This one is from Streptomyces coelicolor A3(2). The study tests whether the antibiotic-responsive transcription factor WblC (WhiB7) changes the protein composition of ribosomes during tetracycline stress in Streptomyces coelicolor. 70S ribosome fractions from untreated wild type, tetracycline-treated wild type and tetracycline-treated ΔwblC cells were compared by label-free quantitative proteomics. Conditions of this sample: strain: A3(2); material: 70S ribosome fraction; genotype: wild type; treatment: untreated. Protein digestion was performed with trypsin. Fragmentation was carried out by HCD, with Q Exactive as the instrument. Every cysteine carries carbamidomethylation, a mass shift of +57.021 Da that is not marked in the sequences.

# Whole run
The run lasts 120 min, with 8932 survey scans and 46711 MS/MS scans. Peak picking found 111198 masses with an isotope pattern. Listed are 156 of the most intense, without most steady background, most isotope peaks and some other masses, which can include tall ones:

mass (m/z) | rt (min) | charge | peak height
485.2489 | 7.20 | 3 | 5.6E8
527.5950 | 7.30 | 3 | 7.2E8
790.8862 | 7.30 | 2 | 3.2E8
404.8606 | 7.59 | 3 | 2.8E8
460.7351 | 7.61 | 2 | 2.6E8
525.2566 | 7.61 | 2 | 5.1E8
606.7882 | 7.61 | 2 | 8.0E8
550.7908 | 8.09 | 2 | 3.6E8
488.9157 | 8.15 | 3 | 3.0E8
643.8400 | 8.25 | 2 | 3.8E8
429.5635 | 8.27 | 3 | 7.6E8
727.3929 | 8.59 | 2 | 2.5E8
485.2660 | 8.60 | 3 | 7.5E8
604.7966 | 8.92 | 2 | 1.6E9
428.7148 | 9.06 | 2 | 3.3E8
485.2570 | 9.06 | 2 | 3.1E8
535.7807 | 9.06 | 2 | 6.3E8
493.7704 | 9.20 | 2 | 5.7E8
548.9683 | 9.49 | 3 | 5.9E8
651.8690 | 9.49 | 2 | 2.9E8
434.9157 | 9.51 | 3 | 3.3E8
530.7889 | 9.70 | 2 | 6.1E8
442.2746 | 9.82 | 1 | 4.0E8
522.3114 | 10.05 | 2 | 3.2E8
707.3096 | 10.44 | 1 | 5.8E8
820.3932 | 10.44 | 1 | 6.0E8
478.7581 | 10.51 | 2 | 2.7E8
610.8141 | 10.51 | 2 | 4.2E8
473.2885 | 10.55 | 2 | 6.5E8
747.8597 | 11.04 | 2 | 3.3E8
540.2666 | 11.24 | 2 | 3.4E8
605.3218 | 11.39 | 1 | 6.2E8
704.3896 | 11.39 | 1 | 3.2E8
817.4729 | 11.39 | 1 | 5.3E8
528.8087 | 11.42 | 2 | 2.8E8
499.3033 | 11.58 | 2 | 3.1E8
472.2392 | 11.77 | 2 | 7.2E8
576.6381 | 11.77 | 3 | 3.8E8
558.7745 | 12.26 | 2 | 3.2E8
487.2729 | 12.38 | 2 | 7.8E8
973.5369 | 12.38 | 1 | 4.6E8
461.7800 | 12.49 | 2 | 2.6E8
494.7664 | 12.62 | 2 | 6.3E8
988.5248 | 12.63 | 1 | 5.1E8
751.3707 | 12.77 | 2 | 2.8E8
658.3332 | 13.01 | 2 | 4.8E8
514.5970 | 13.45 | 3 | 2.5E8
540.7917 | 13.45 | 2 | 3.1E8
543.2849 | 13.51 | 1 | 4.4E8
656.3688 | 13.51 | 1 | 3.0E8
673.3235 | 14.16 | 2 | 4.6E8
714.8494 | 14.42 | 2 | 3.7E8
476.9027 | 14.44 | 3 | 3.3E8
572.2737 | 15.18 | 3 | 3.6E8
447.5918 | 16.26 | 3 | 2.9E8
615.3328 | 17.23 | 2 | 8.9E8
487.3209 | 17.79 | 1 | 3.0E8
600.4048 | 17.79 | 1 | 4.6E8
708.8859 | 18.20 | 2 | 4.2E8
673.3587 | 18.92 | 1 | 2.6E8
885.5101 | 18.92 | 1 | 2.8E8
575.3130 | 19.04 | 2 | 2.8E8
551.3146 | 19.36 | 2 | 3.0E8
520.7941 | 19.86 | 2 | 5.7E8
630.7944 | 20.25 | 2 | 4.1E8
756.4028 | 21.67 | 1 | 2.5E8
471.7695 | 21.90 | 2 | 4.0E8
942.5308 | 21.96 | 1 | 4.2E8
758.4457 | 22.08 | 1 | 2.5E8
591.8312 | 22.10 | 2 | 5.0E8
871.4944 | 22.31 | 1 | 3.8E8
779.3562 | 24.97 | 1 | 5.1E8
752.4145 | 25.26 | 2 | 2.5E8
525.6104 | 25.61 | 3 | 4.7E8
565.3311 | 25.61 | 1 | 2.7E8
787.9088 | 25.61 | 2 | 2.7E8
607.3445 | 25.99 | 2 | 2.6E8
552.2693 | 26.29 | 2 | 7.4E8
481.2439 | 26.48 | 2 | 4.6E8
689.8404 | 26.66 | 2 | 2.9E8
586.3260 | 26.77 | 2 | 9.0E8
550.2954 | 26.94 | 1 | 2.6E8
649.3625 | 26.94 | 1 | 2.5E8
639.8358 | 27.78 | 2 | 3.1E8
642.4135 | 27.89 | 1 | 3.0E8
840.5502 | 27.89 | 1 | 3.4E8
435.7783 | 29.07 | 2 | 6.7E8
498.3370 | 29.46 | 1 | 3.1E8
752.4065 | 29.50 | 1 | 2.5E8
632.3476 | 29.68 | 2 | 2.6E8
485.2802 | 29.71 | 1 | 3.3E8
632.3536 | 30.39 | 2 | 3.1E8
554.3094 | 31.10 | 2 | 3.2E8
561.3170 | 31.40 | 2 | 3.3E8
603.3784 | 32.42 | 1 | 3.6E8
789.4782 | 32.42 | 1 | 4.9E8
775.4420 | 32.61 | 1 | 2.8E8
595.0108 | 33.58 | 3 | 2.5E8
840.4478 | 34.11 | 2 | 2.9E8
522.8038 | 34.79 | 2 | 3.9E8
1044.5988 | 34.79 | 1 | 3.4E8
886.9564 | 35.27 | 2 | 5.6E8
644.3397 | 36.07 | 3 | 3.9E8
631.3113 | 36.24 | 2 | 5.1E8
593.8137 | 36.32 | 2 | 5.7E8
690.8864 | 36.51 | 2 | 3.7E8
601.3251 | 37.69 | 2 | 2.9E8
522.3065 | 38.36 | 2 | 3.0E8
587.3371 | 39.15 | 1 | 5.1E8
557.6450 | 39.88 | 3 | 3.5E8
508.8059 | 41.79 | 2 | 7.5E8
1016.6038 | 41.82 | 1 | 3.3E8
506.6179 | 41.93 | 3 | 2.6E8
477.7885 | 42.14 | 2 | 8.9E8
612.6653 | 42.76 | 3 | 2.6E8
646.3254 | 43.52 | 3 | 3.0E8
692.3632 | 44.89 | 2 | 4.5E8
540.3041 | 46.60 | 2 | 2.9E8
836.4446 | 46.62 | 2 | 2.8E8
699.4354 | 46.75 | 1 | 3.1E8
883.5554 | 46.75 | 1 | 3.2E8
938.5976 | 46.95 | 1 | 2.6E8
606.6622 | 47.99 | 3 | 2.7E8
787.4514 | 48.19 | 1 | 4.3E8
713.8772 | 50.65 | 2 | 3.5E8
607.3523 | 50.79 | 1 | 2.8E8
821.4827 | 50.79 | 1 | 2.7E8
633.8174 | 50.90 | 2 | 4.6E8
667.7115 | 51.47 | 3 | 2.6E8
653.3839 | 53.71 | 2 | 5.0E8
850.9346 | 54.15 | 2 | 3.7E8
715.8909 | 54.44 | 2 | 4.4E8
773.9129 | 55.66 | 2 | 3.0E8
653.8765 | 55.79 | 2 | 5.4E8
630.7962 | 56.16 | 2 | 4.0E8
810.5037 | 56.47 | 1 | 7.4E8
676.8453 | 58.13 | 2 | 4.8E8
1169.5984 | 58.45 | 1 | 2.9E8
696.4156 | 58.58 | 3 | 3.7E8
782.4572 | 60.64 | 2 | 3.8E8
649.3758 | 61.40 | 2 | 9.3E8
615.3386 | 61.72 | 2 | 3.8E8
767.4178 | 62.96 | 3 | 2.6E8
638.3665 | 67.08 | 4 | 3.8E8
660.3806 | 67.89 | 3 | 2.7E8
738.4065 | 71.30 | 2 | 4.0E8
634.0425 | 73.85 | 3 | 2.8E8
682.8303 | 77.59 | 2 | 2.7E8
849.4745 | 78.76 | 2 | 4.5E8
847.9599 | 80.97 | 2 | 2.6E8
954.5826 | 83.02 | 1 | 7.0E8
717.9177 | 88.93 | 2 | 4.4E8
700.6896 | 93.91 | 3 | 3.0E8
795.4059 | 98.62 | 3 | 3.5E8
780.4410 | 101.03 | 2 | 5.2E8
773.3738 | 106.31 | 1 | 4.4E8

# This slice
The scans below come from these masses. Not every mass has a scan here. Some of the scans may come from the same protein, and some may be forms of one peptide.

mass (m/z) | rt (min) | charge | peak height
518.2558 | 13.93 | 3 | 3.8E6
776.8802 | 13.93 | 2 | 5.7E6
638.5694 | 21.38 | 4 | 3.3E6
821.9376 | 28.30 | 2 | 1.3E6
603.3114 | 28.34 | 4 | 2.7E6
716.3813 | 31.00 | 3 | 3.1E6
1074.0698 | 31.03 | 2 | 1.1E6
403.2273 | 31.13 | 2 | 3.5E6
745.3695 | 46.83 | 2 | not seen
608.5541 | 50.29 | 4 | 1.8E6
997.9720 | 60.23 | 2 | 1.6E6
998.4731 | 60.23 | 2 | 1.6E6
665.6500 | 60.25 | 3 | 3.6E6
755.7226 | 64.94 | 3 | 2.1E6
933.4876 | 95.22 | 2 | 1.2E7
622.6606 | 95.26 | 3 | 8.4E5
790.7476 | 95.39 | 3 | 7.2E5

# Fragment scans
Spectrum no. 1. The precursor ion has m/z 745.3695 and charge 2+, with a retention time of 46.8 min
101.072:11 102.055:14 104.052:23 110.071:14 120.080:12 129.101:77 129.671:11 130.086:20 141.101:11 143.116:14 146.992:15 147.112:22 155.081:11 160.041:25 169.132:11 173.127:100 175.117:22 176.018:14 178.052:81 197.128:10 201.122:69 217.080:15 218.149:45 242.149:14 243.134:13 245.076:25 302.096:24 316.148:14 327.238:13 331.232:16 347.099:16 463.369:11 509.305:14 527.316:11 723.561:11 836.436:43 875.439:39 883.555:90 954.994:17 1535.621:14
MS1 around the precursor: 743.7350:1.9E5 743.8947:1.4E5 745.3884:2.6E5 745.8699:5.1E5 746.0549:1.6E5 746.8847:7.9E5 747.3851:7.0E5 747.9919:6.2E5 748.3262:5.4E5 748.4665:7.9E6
Peptide call: SLDEGLGDAETAIAK
Estimated confidence: 0.90
Peak labels:
ion	m/z
Imm-E	102.055
y1-H2O	129.101
y1-NH3	130.086
y1	147.112
a2	173.127
b2	201.122
y2	218.149
int. DEG	302.096
b3	316.148
y3	331.232
y9	875.439

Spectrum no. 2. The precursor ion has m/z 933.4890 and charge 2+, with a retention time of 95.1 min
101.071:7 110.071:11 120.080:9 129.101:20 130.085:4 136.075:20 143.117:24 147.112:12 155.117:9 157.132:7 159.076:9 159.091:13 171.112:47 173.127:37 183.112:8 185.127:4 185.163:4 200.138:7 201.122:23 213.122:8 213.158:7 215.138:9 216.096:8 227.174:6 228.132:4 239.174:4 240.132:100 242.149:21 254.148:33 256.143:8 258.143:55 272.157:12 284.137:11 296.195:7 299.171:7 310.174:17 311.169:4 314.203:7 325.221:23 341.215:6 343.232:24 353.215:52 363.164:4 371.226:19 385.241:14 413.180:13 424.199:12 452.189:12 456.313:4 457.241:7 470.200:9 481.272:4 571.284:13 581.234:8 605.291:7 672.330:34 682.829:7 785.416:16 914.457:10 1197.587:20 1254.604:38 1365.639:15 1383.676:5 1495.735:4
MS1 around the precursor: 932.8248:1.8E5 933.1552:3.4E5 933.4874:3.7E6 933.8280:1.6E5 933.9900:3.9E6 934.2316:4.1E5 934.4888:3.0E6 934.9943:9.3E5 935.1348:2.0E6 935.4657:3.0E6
Peptide call: VASIIQGPWEITNFYK
Estimated confidence: 0.99
Peak labels:
ion	m/z
Imm-Q	101.071
Imm-F	120.080
y1-H2O	129.101
y1-NH3	130.085
Imm-Y	136.075
a2	143.117
y1	147.112
int. AS	159.076
Imm-W	159.091
b2	171.112
int. SI-CO	173.127
int. SI-H2O	183.112
int. SI	201.122
int. IT	215.138
int. TN	216.096
int. II	227.174
b3-H2O	240.132
int. IQ	242.149
int. ASI-H2O	254.148
int. PW-CO	256.143
b3	258.143
int. ASI	272.157
int. PW	284.137
int. SII-H2O	296.195
int. IQG	299.171
y2	310.174
int. SII	314.203
a4	343.232
b4-H2O	353.215
int. TNF	363.164
b4	371.226
int. ASII	385.241
int. PWE	413.180
y3	457.241
int. GPWE	470.200
y4	571.284
y5	672.330
y11-H2O^2	682.829
y6	785.416
y7	914.457
y9	1197.587
y10	1254.604
y11-NH3	1365.639
y12	1495.735

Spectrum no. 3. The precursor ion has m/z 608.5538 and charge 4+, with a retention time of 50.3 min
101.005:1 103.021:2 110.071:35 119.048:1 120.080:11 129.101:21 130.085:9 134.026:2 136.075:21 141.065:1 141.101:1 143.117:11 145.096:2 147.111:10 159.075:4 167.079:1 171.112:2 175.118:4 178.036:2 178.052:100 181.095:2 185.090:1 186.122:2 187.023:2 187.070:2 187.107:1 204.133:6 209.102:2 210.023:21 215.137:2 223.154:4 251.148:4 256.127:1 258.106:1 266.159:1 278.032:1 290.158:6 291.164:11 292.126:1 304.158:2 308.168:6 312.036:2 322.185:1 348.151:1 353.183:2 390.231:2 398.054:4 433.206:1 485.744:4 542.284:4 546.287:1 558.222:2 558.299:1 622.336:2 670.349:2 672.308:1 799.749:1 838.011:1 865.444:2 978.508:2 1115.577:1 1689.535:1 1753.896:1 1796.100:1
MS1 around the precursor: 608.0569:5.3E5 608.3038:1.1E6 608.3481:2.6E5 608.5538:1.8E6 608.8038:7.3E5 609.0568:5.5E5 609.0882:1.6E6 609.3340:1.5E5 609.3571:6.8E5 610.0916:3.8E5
Peptide call: GLHKADTTADAYAHIQEAFVSGK with an M+1 precursor
Estimated confidence: 0.90
Peak labels:
ion	m/z
Imm-H	110.071
Imm-F	120.080
y1-H2O	129.101
y1-NH3	130.085
Imm-Y	136.075
a2	143.117
y1	147.111
b2	171.112
y2-H2O	186.122
y2-NH3	187.107
y2	204.133
int. ADA	258.106
b3-H2O	290.158
y3	291.164
b3	308.168
int. AHI	322.185
int. EAF	348.151
b7-H2O^2	353.183
y4	390.231
y10^2	558.299
b6	622.336
y8	865.444
y9	978.508
y10	1115.577

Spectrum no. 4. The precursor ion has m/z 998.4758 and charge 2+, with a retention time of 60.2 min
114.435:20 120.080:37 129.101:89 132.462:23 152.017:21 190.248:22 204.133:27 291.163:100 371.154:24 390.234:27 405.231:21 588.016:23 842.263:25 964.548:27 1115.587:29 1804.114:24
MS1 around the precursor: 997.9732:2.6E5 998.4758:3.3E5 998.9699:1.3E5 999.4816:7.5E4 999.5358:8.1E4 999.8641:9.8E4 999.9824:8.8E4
Peptide call: ADTTADAYAHIQEAFVSGK with an M+1 precursor
Estimated confidence: 0.60
Peak labels:
ion	m/z
Imm-F	120.080
y1-H2O	129.101
y2	204.133
y3	291.163
b4-H2O	371.154
y4	390.234
y10	1115.587

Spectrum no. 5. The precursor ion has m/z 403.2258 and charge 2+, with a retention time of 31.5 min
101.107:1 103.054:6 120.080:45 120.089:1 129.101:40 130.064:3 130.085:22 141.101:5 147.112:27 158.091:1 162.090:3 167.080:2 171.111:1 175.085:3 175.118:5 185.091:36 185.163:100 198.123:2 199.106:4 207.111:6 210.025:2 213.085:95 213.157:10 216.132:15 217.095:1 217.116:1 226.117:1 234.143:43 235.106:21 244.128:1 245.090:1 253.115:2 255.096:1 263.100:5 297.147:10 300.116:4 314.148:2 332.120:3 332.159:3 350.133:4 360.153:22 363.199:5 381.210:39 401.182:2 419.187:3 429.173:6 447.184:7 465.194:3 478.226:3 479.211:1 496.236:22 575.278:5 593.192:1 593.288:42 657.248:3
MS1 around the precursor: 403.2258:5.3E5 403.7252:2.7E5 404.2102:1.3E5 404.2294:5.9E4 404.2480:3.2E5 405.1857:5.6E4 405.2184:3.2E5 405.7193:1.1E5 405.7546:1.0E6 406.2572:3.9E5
Peptide call: LVPDFSK
Estimated confidence: 0.90
Peak labels:
ion	m/z
Imm-K	101.107
Imm-F	120.080
y1-H2O	129.101
y1-NH3	130.085
y1	147.112
int. PD-CO	185.091
a2	185.163
int. FS-CO	207.111
int. PD	213.085
b2	213.157
y2-H2O	216.132
int. FS-H2O	217.095
y2-NH3	217.116
y2	234.143
int. FS	235.106
int. DF	263.100
y5^2	297.147
int. DFS-H2O	332.120
int. DFS	350.133
int. PDF	360.153
y3-H2O	363.199
y3	381.210
int. PDFS	447.184
y4-H2O	478.226
y4-NH3	479.211
y4	496.236
y5-H2O	575.278
y5	593.288

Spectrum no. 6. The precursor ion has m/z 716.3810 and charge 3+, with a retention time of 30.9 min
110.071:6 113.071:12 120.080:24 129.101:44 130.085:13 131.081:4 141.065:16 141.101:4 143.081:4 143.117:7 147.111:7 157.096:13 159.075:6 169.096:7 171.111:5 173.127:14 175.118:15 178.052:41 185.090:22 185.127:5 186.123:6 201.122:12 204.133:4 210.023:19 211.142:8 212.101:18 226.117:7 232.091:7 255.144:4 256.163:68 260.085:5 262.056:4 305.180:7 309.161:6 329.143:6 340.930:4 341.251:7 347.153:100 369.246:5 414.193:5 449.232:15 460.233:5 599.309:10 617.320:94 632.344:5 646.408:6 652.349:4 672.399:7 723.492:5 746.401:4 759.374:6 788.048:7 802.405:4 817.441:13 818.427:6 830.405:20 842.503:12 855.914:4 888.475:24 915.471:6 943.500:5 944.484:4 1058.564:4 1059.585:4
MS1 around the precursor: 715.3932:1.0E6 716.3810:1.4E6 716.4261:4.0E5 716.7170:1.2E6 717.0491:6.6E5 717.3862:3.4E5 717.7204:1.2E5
Peptide call: GTAFKDKNNLGIATVPAGSTGK
Estimated confidence: 0.90
Peak labels:
ion	m/z
Imm-F	120.080
y1-H2O	129.101
y1-NH3	130.085
a2	131.081
b2-H2O	141.065
y1	147.111
b2	159.075
y2-H2O	186.123
y2	204.133
b3-H2O	212.101
int. PAG	226.117
y3	305.180
y7^2	309.161
int. PAGST	414.193
y5	449.232
y7-H2O	599.309
y7	617.320
y9	817.441
y10	888.475
y12	1058.564

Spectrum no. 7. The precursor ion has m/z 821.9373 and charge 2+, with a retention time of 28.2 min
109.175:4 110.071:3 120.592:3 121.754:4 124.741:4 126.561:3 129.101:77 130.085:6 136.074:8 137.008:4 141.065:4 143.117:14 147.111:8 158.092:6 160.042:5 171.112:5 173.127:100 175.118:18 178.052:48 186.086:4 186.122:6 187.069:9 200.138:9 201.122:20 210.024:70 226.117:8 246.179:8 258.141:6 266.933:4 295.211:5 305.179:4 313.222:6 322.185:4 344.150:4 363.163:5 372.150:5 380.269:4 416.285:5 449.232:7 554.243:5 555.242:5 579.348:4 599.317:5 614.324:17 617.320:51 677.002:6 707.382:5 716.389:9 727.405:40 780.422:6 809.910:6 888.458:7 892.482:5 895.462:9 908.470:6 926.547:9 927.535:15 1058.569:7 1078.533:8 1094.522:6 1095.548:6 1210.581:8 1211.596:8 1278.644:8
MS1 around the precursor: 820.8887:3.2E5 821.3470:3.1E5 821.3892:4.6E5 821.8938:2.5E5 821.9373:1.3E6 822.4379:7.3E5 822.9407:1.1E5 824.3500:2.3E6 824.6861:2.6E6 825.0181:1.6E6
Relative to scan 6, the neutral mass is about 504.26 Da lighter. Shared peaks include scan 6's y1, y3, y5, y7 and y12.
Peptide call: DKNNLGIATVPAGSTGK
Estimated confidence: 0.75
Peak labels:
ion	m/z
y1-H2O	129.101
y1-NH3	130.085
y1	147.111
y2-H2O	186.122
b2-H2O	226.117
y3	305.179
y5	449.232
y7-H2O	599.317
y7	617.320
y8	716.389
y12	1058.569

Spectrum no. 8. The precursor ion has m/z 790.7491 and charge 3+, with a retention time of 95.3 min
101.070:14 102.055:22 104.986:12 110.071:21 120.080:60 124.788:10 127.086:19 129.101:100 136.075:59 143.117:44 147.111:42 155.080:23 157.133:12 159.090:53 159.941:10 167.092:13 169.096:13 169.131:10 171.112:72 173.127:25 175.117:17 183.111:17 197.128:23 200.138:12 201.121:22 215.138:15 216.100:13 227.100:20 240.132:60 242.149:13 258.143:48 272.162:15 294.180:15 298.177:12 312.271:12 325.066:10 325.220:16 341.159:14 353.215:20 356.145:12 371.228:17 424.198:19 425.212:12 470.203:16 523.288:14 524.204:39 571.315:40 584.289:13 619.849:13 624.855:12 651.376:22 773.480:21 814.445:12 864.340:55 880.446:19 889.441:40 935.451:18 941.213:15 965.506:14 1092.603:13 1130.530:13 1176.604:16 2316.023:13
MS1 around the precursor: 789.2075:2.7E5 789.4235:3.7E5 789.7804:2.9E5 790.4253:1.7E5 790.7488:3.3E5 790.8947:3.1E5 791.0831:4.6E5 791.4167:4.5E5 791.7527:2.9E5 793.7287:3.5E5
Compared with scan 2, the neutral mass is about 504.26 Da heavier. The peaks in common include scan 2's b2, b3, b4 and y1. Moved by the same mass: scan 2's y2 to 814.445 (y7 here), y5 to 1176.604 (y10 here).
Peptide call: VASIIQGPWEITNFYKGTAFK
Estimated confidence: 0.99
Peak labels:
ion	m/z
Imm-Q	101.070
Imm-E	102.055
Imm-F	120.080
y1-H2O	129.101
Imm-Y	136.075
a2	143.117
y1	147.111
Imm-W	159.090
b2	171.112
y3^2	183.111
b3-H2O	240.132
b3	258.143
y2	294.180
int. GPW	341.159
b4-H2O	353.215
b4	371.228
int. GPWE	470.203
y5	523.288
y6	651.376
y7	814.445
y16-NH3^2	935.451
y10	1176.604

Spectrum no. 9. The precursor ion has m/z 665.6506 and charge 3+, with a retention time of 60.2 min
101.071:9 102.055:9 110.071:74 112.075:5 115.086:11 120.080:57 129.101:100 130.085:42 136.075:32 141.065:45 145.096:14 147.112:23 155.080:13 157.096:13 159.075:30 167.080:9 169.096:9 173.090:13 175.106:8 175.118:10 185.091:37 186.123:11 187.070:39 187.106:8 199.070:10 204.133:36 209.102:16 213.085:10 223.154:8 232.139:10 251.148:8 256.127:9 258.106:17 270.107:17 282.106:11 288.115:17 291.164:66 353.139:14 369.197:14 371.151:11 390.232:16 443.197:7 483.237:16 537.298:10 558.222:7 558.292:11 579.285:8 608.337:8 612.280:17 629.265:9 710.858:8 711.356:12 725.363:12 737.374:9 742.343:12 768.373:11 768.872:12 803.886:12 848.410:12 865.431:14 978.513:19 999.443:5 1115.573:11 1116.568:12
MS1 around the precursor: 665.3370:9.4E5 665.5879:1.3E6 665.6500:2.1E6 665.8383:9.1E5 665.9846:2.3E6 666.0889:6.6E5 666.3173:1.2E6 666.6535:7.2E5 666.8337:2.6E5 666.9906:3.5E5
Peptide call: ADTTADAYAHIQEAFVSGK
Estimated confidence: 0.99
Peak labels:
ion	m/z
Imm-Q	101.071
Imm-E	102.055
Imm-H	110.071
Imm-F	120.080
y1-H2O	129.101
y1-NH3	130.085
Imm-Y	136.075
int. TA-CO	145.096
y1	147.112
int. TA-H2O	155.080
a2	159.075
int. TA	173.090
y2-H2O	186.123
b2	187.070
y2-NH3	187.106
y2	204.133
int. AH	209.102
int. HI-CO	223.154
int. HI	251.148
int. QE	258.106
b3-H2O	270.107
b3	288.115
y3	291.164
y7^2	369.197
b4-H2O	371.151
y4	390.232
int. AYAH	443.197
y5	537.298
y10^2	558.292
y6	608.337
y13^2	710.858
y13^2 13C	711.356
y7	737.374
y14^2	768.373
y14^2 13C	768.872
y15^2	803.886
y8-NH3	848.410
y8	865.431
y9	978.513
y10	1115.573
y10 13C	1116.568

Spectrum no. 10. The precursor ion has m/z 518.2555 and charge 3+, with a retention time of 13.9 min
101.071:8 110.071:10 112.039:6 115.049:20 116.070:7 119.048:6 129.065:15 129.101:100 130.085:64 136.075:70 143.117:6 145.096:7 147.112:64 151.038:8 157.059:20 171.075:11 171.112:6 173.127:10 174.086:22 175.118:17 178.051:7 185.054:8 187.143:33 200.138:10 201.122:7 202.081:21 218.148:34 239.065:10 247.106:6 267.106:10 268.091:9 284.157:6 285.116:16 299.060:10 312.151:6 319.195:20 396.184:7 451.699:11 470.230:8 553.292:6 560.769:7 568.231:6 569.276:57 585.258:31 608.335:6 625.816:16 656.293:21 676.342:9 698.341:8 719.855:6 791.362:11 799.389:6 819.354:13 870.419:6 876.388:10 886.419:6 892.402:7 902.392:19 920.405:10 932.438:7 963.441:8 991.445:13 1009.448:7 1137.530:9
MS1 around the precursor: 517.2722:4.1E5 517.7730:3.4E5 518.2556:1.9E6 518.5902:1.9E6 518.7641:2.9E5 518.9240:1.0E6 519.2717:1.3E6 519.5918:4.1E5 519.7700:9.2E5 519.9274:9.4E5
Peptide call: NSTLPTRDDAYTAK
Estimated confidence: 0.99
Peak labels:
ion	m/z
y1-H2O	129.101
y1-NH3	130.085
Imm-Y	136.075
y1	147.112
a2	174.086
b2-NH3	185.054
y2-H2O	200.138
y2-NH3	201.122
b2	202.081
y2	218.148
b3-H2O	285.116
y3	319.195
y8^2	470.230
y5	553.292
y10-NH3^2	560.769
y10^2	569.276
int. PTRDD	585.258
y11^2	625.816
int. PTRDDA	656.293
y12^2	676.342
y13^2	719.855

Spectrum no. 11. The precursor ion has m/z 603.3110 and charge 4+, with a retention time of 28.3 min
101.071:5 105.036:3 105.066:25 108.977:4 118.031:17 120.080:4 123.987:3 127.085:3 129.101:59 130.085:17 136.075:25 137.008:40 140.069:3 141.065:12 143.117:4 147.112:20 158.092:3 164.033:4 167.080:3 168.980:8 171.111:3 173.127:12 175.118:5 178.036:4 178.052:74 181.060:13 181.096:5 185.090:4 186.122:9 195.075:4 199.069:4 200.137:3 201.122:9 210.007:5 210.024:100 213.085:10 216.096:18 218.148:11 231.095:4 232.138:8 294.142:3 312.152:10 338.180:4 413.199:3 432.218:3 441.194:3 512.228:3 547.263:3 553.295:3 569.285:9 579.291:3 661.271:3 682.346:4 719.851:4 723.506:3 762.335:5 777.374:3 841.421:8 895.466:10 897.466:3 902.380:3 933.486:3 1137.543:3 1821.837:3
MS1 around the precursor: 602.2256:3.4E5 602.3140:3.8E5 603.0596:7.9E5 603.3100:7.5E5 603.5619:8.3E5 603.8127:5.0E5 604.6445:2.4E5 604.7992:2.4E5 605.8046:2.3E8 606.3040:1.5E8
Peptide call: SQETVALKNSTLPTRDDAYTAK with an M+1 precursor
Estimated confidence: 0.70
Not ruled out: SQETVALKN[Deamidated]STLPTRDDAYTAK, 0.15
A deamidated peptide is hard to tell from a heavier isotope of the unmodified one.
Peak labels, assuming the first:
ion	m/z
Imm-Q	101.071
y1-H2O	129.101
y1-NH3	130.085
Imm-Y	136.075
y1	147.112
b2-NH3	199.069
y2-H2O	200.137
y2-NH3	201.122
b2	216.096
y2	218.148
y5	553.295
y13^2	719.851
y16^2	897.466
y10	1137.543

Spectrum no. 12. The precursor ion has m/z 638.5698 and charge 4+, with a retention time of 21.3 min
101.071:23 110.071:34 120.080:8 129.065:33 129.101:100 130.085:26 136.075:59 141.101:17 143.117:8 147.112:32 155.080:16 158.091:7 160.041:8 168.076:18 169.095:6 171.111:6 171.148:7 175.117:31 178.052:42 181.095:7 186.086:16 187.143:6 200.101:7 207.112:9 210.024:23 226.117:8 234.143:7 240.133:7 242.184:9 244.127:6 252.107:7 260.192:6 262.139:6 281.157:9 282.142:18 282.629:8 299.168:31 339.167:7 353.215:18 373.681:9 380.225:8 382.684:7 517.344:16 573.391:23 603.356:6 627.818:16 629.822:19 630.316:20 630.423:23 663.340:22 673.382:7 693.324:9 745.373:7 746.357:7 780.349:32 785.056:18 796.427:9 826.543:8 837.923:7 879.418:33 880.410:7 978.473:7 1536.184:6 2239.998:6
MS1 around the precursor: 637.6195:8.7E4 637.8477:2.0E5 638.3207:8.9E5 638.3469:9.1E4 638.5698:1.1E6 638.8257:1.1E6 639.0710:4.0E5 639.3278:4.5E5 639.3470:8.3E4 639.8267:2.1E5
Peptide call: AGAPTGGHNLSVYAGSDKAHQEAALK with an M+1 precursor
Estimated confidence: 0.90
Peak labels:
ion	m/z
a2	101.071
Imm-H	110.071
b2	129.065
y1-H2O	129.101
y1-NH3	130.085
Imm-Y	136.075
y1	147.112
b3	200.101
int. GAP	226.117
y2-H2O	242.184
int. GGH	252.107
y2	260.192
y12^2	627.818
y13^2	663.340
y7	796.427
y16^2	837.923

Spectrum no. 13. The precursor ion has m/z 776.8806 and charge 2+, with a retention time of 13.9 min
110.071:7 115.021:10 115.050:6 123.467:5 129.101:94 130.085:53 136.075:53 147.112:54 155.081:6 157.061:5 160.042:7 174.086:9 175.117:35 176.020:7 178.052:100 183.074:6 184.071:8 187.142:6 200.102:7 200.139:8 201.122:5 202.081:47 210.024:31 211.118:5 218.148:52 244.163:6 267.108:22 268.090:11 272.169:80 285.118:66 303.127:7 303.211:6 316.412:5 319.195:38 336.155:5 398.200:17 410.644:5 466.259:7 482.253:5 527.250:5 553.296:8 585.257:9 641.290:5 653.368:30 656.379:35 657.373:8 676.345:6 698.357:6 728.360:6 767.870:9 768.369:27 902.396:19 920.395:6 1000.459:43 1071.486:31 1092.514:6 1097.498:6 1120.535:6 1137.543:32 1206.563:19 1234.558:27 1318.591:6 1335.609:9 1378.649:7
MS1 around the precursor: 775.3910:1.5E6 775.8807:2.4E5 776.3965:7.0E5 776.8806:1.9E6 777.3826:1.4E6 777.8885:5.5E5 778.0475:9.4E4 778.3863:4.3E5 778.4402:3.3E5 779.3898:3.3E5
The same neutral mass as scan 10, at another charge and at about the same time. Shared peaks include scan 10's b2, y1, y2, y3, y5 and y12^2.
Peptide call: NSTLPTRDDAYTAK
Estimated confidence: 0.99
Peak labels:
ion	m/z
y1-H2O	129.101
y1-NH3	130.085
Imm-Y	136.075
y1	147.112
a2	174.086
b2-H2O	184.071
y2-H2O	200.139
y2-NH3	201.122
b2	202.081
y2	218.148
b3-H2O	285.118
b3	303.127
y3	319.195
int. AYT	336.155
b4-H2O	398.200
y4	482.253
b10-H2O^2	527.250
y5	553.296
int. PTRDD	585.257
y12^2	676.345
prec-H2O^2	767.870
prec-NH3^2	768.369
b9	1000.459
b10	1071.486
y10	1137.543
a11	1206.563
b11	1234.558
b12-NH3	1318.591
b12	1335.609

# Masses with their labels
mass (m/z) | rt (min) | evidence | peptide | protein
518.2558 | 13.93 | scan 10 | NSTLPTRDDAYTAK | malE
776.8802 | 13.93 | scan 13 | NSTLPTRDDAYTAK | malE
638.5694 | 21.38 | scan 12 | AGAPTGGHNLSVYAGSDKAHQEAALK with an M+1 precursor | malE
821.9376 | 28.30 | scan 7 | DKNNLGIATVPAGSTGK (uncertain) | malE, if the peptide is right
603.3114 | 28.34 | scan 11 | SQETVALKNSTLPTRDDAYTAK with an M+1 precursor (uncertain) | malE
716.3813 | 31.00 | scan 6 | GTAFKDKNNLGIATVPAGSTGK | malE
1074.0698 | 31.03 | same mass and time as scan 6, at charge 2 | GTAFKDKNNLGIATVPAGSTGK | malE
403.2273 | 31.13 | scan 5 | LVPDFSK | malE
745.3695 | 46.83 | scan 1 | SLDEGLGDAETAIAK | malE
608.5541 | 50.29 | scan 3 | GLHKADTTADAYAHIQEAFVSGK with an M+1 precursor | malE
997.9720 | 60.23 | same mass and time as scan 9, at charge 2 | ADTTADAYAHIQEAFVSGK | malE
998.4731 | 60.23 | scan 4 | ADTTADAYAHIQEAFVSGK with an M+1 precursor (uncertain) | malE, if the peptide is right
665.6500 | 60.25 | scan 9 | ADTTADAYAHIQEAFVSGK | malE
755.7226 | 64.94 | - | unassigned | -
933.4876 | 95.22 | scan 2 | VASIIQGPWEITNFYK | malE
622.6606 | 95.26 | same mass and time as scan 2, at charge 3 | VASIIQGPWEITNFYK | malE
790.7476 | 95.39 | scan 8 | VASIIQGPWEITNFYKGTAFK | malE

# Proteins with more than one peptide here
- Scans 1, 2, 3, 5, 6, 8, 9, 10, 11, 12 and 13: 10 peptides of Maltose-binding protein (malE, Q7AKP1). These scans cover residues 239-325, 335-356 and 402-423 of its 423 residues. Scans 4 and 7 may belong here too.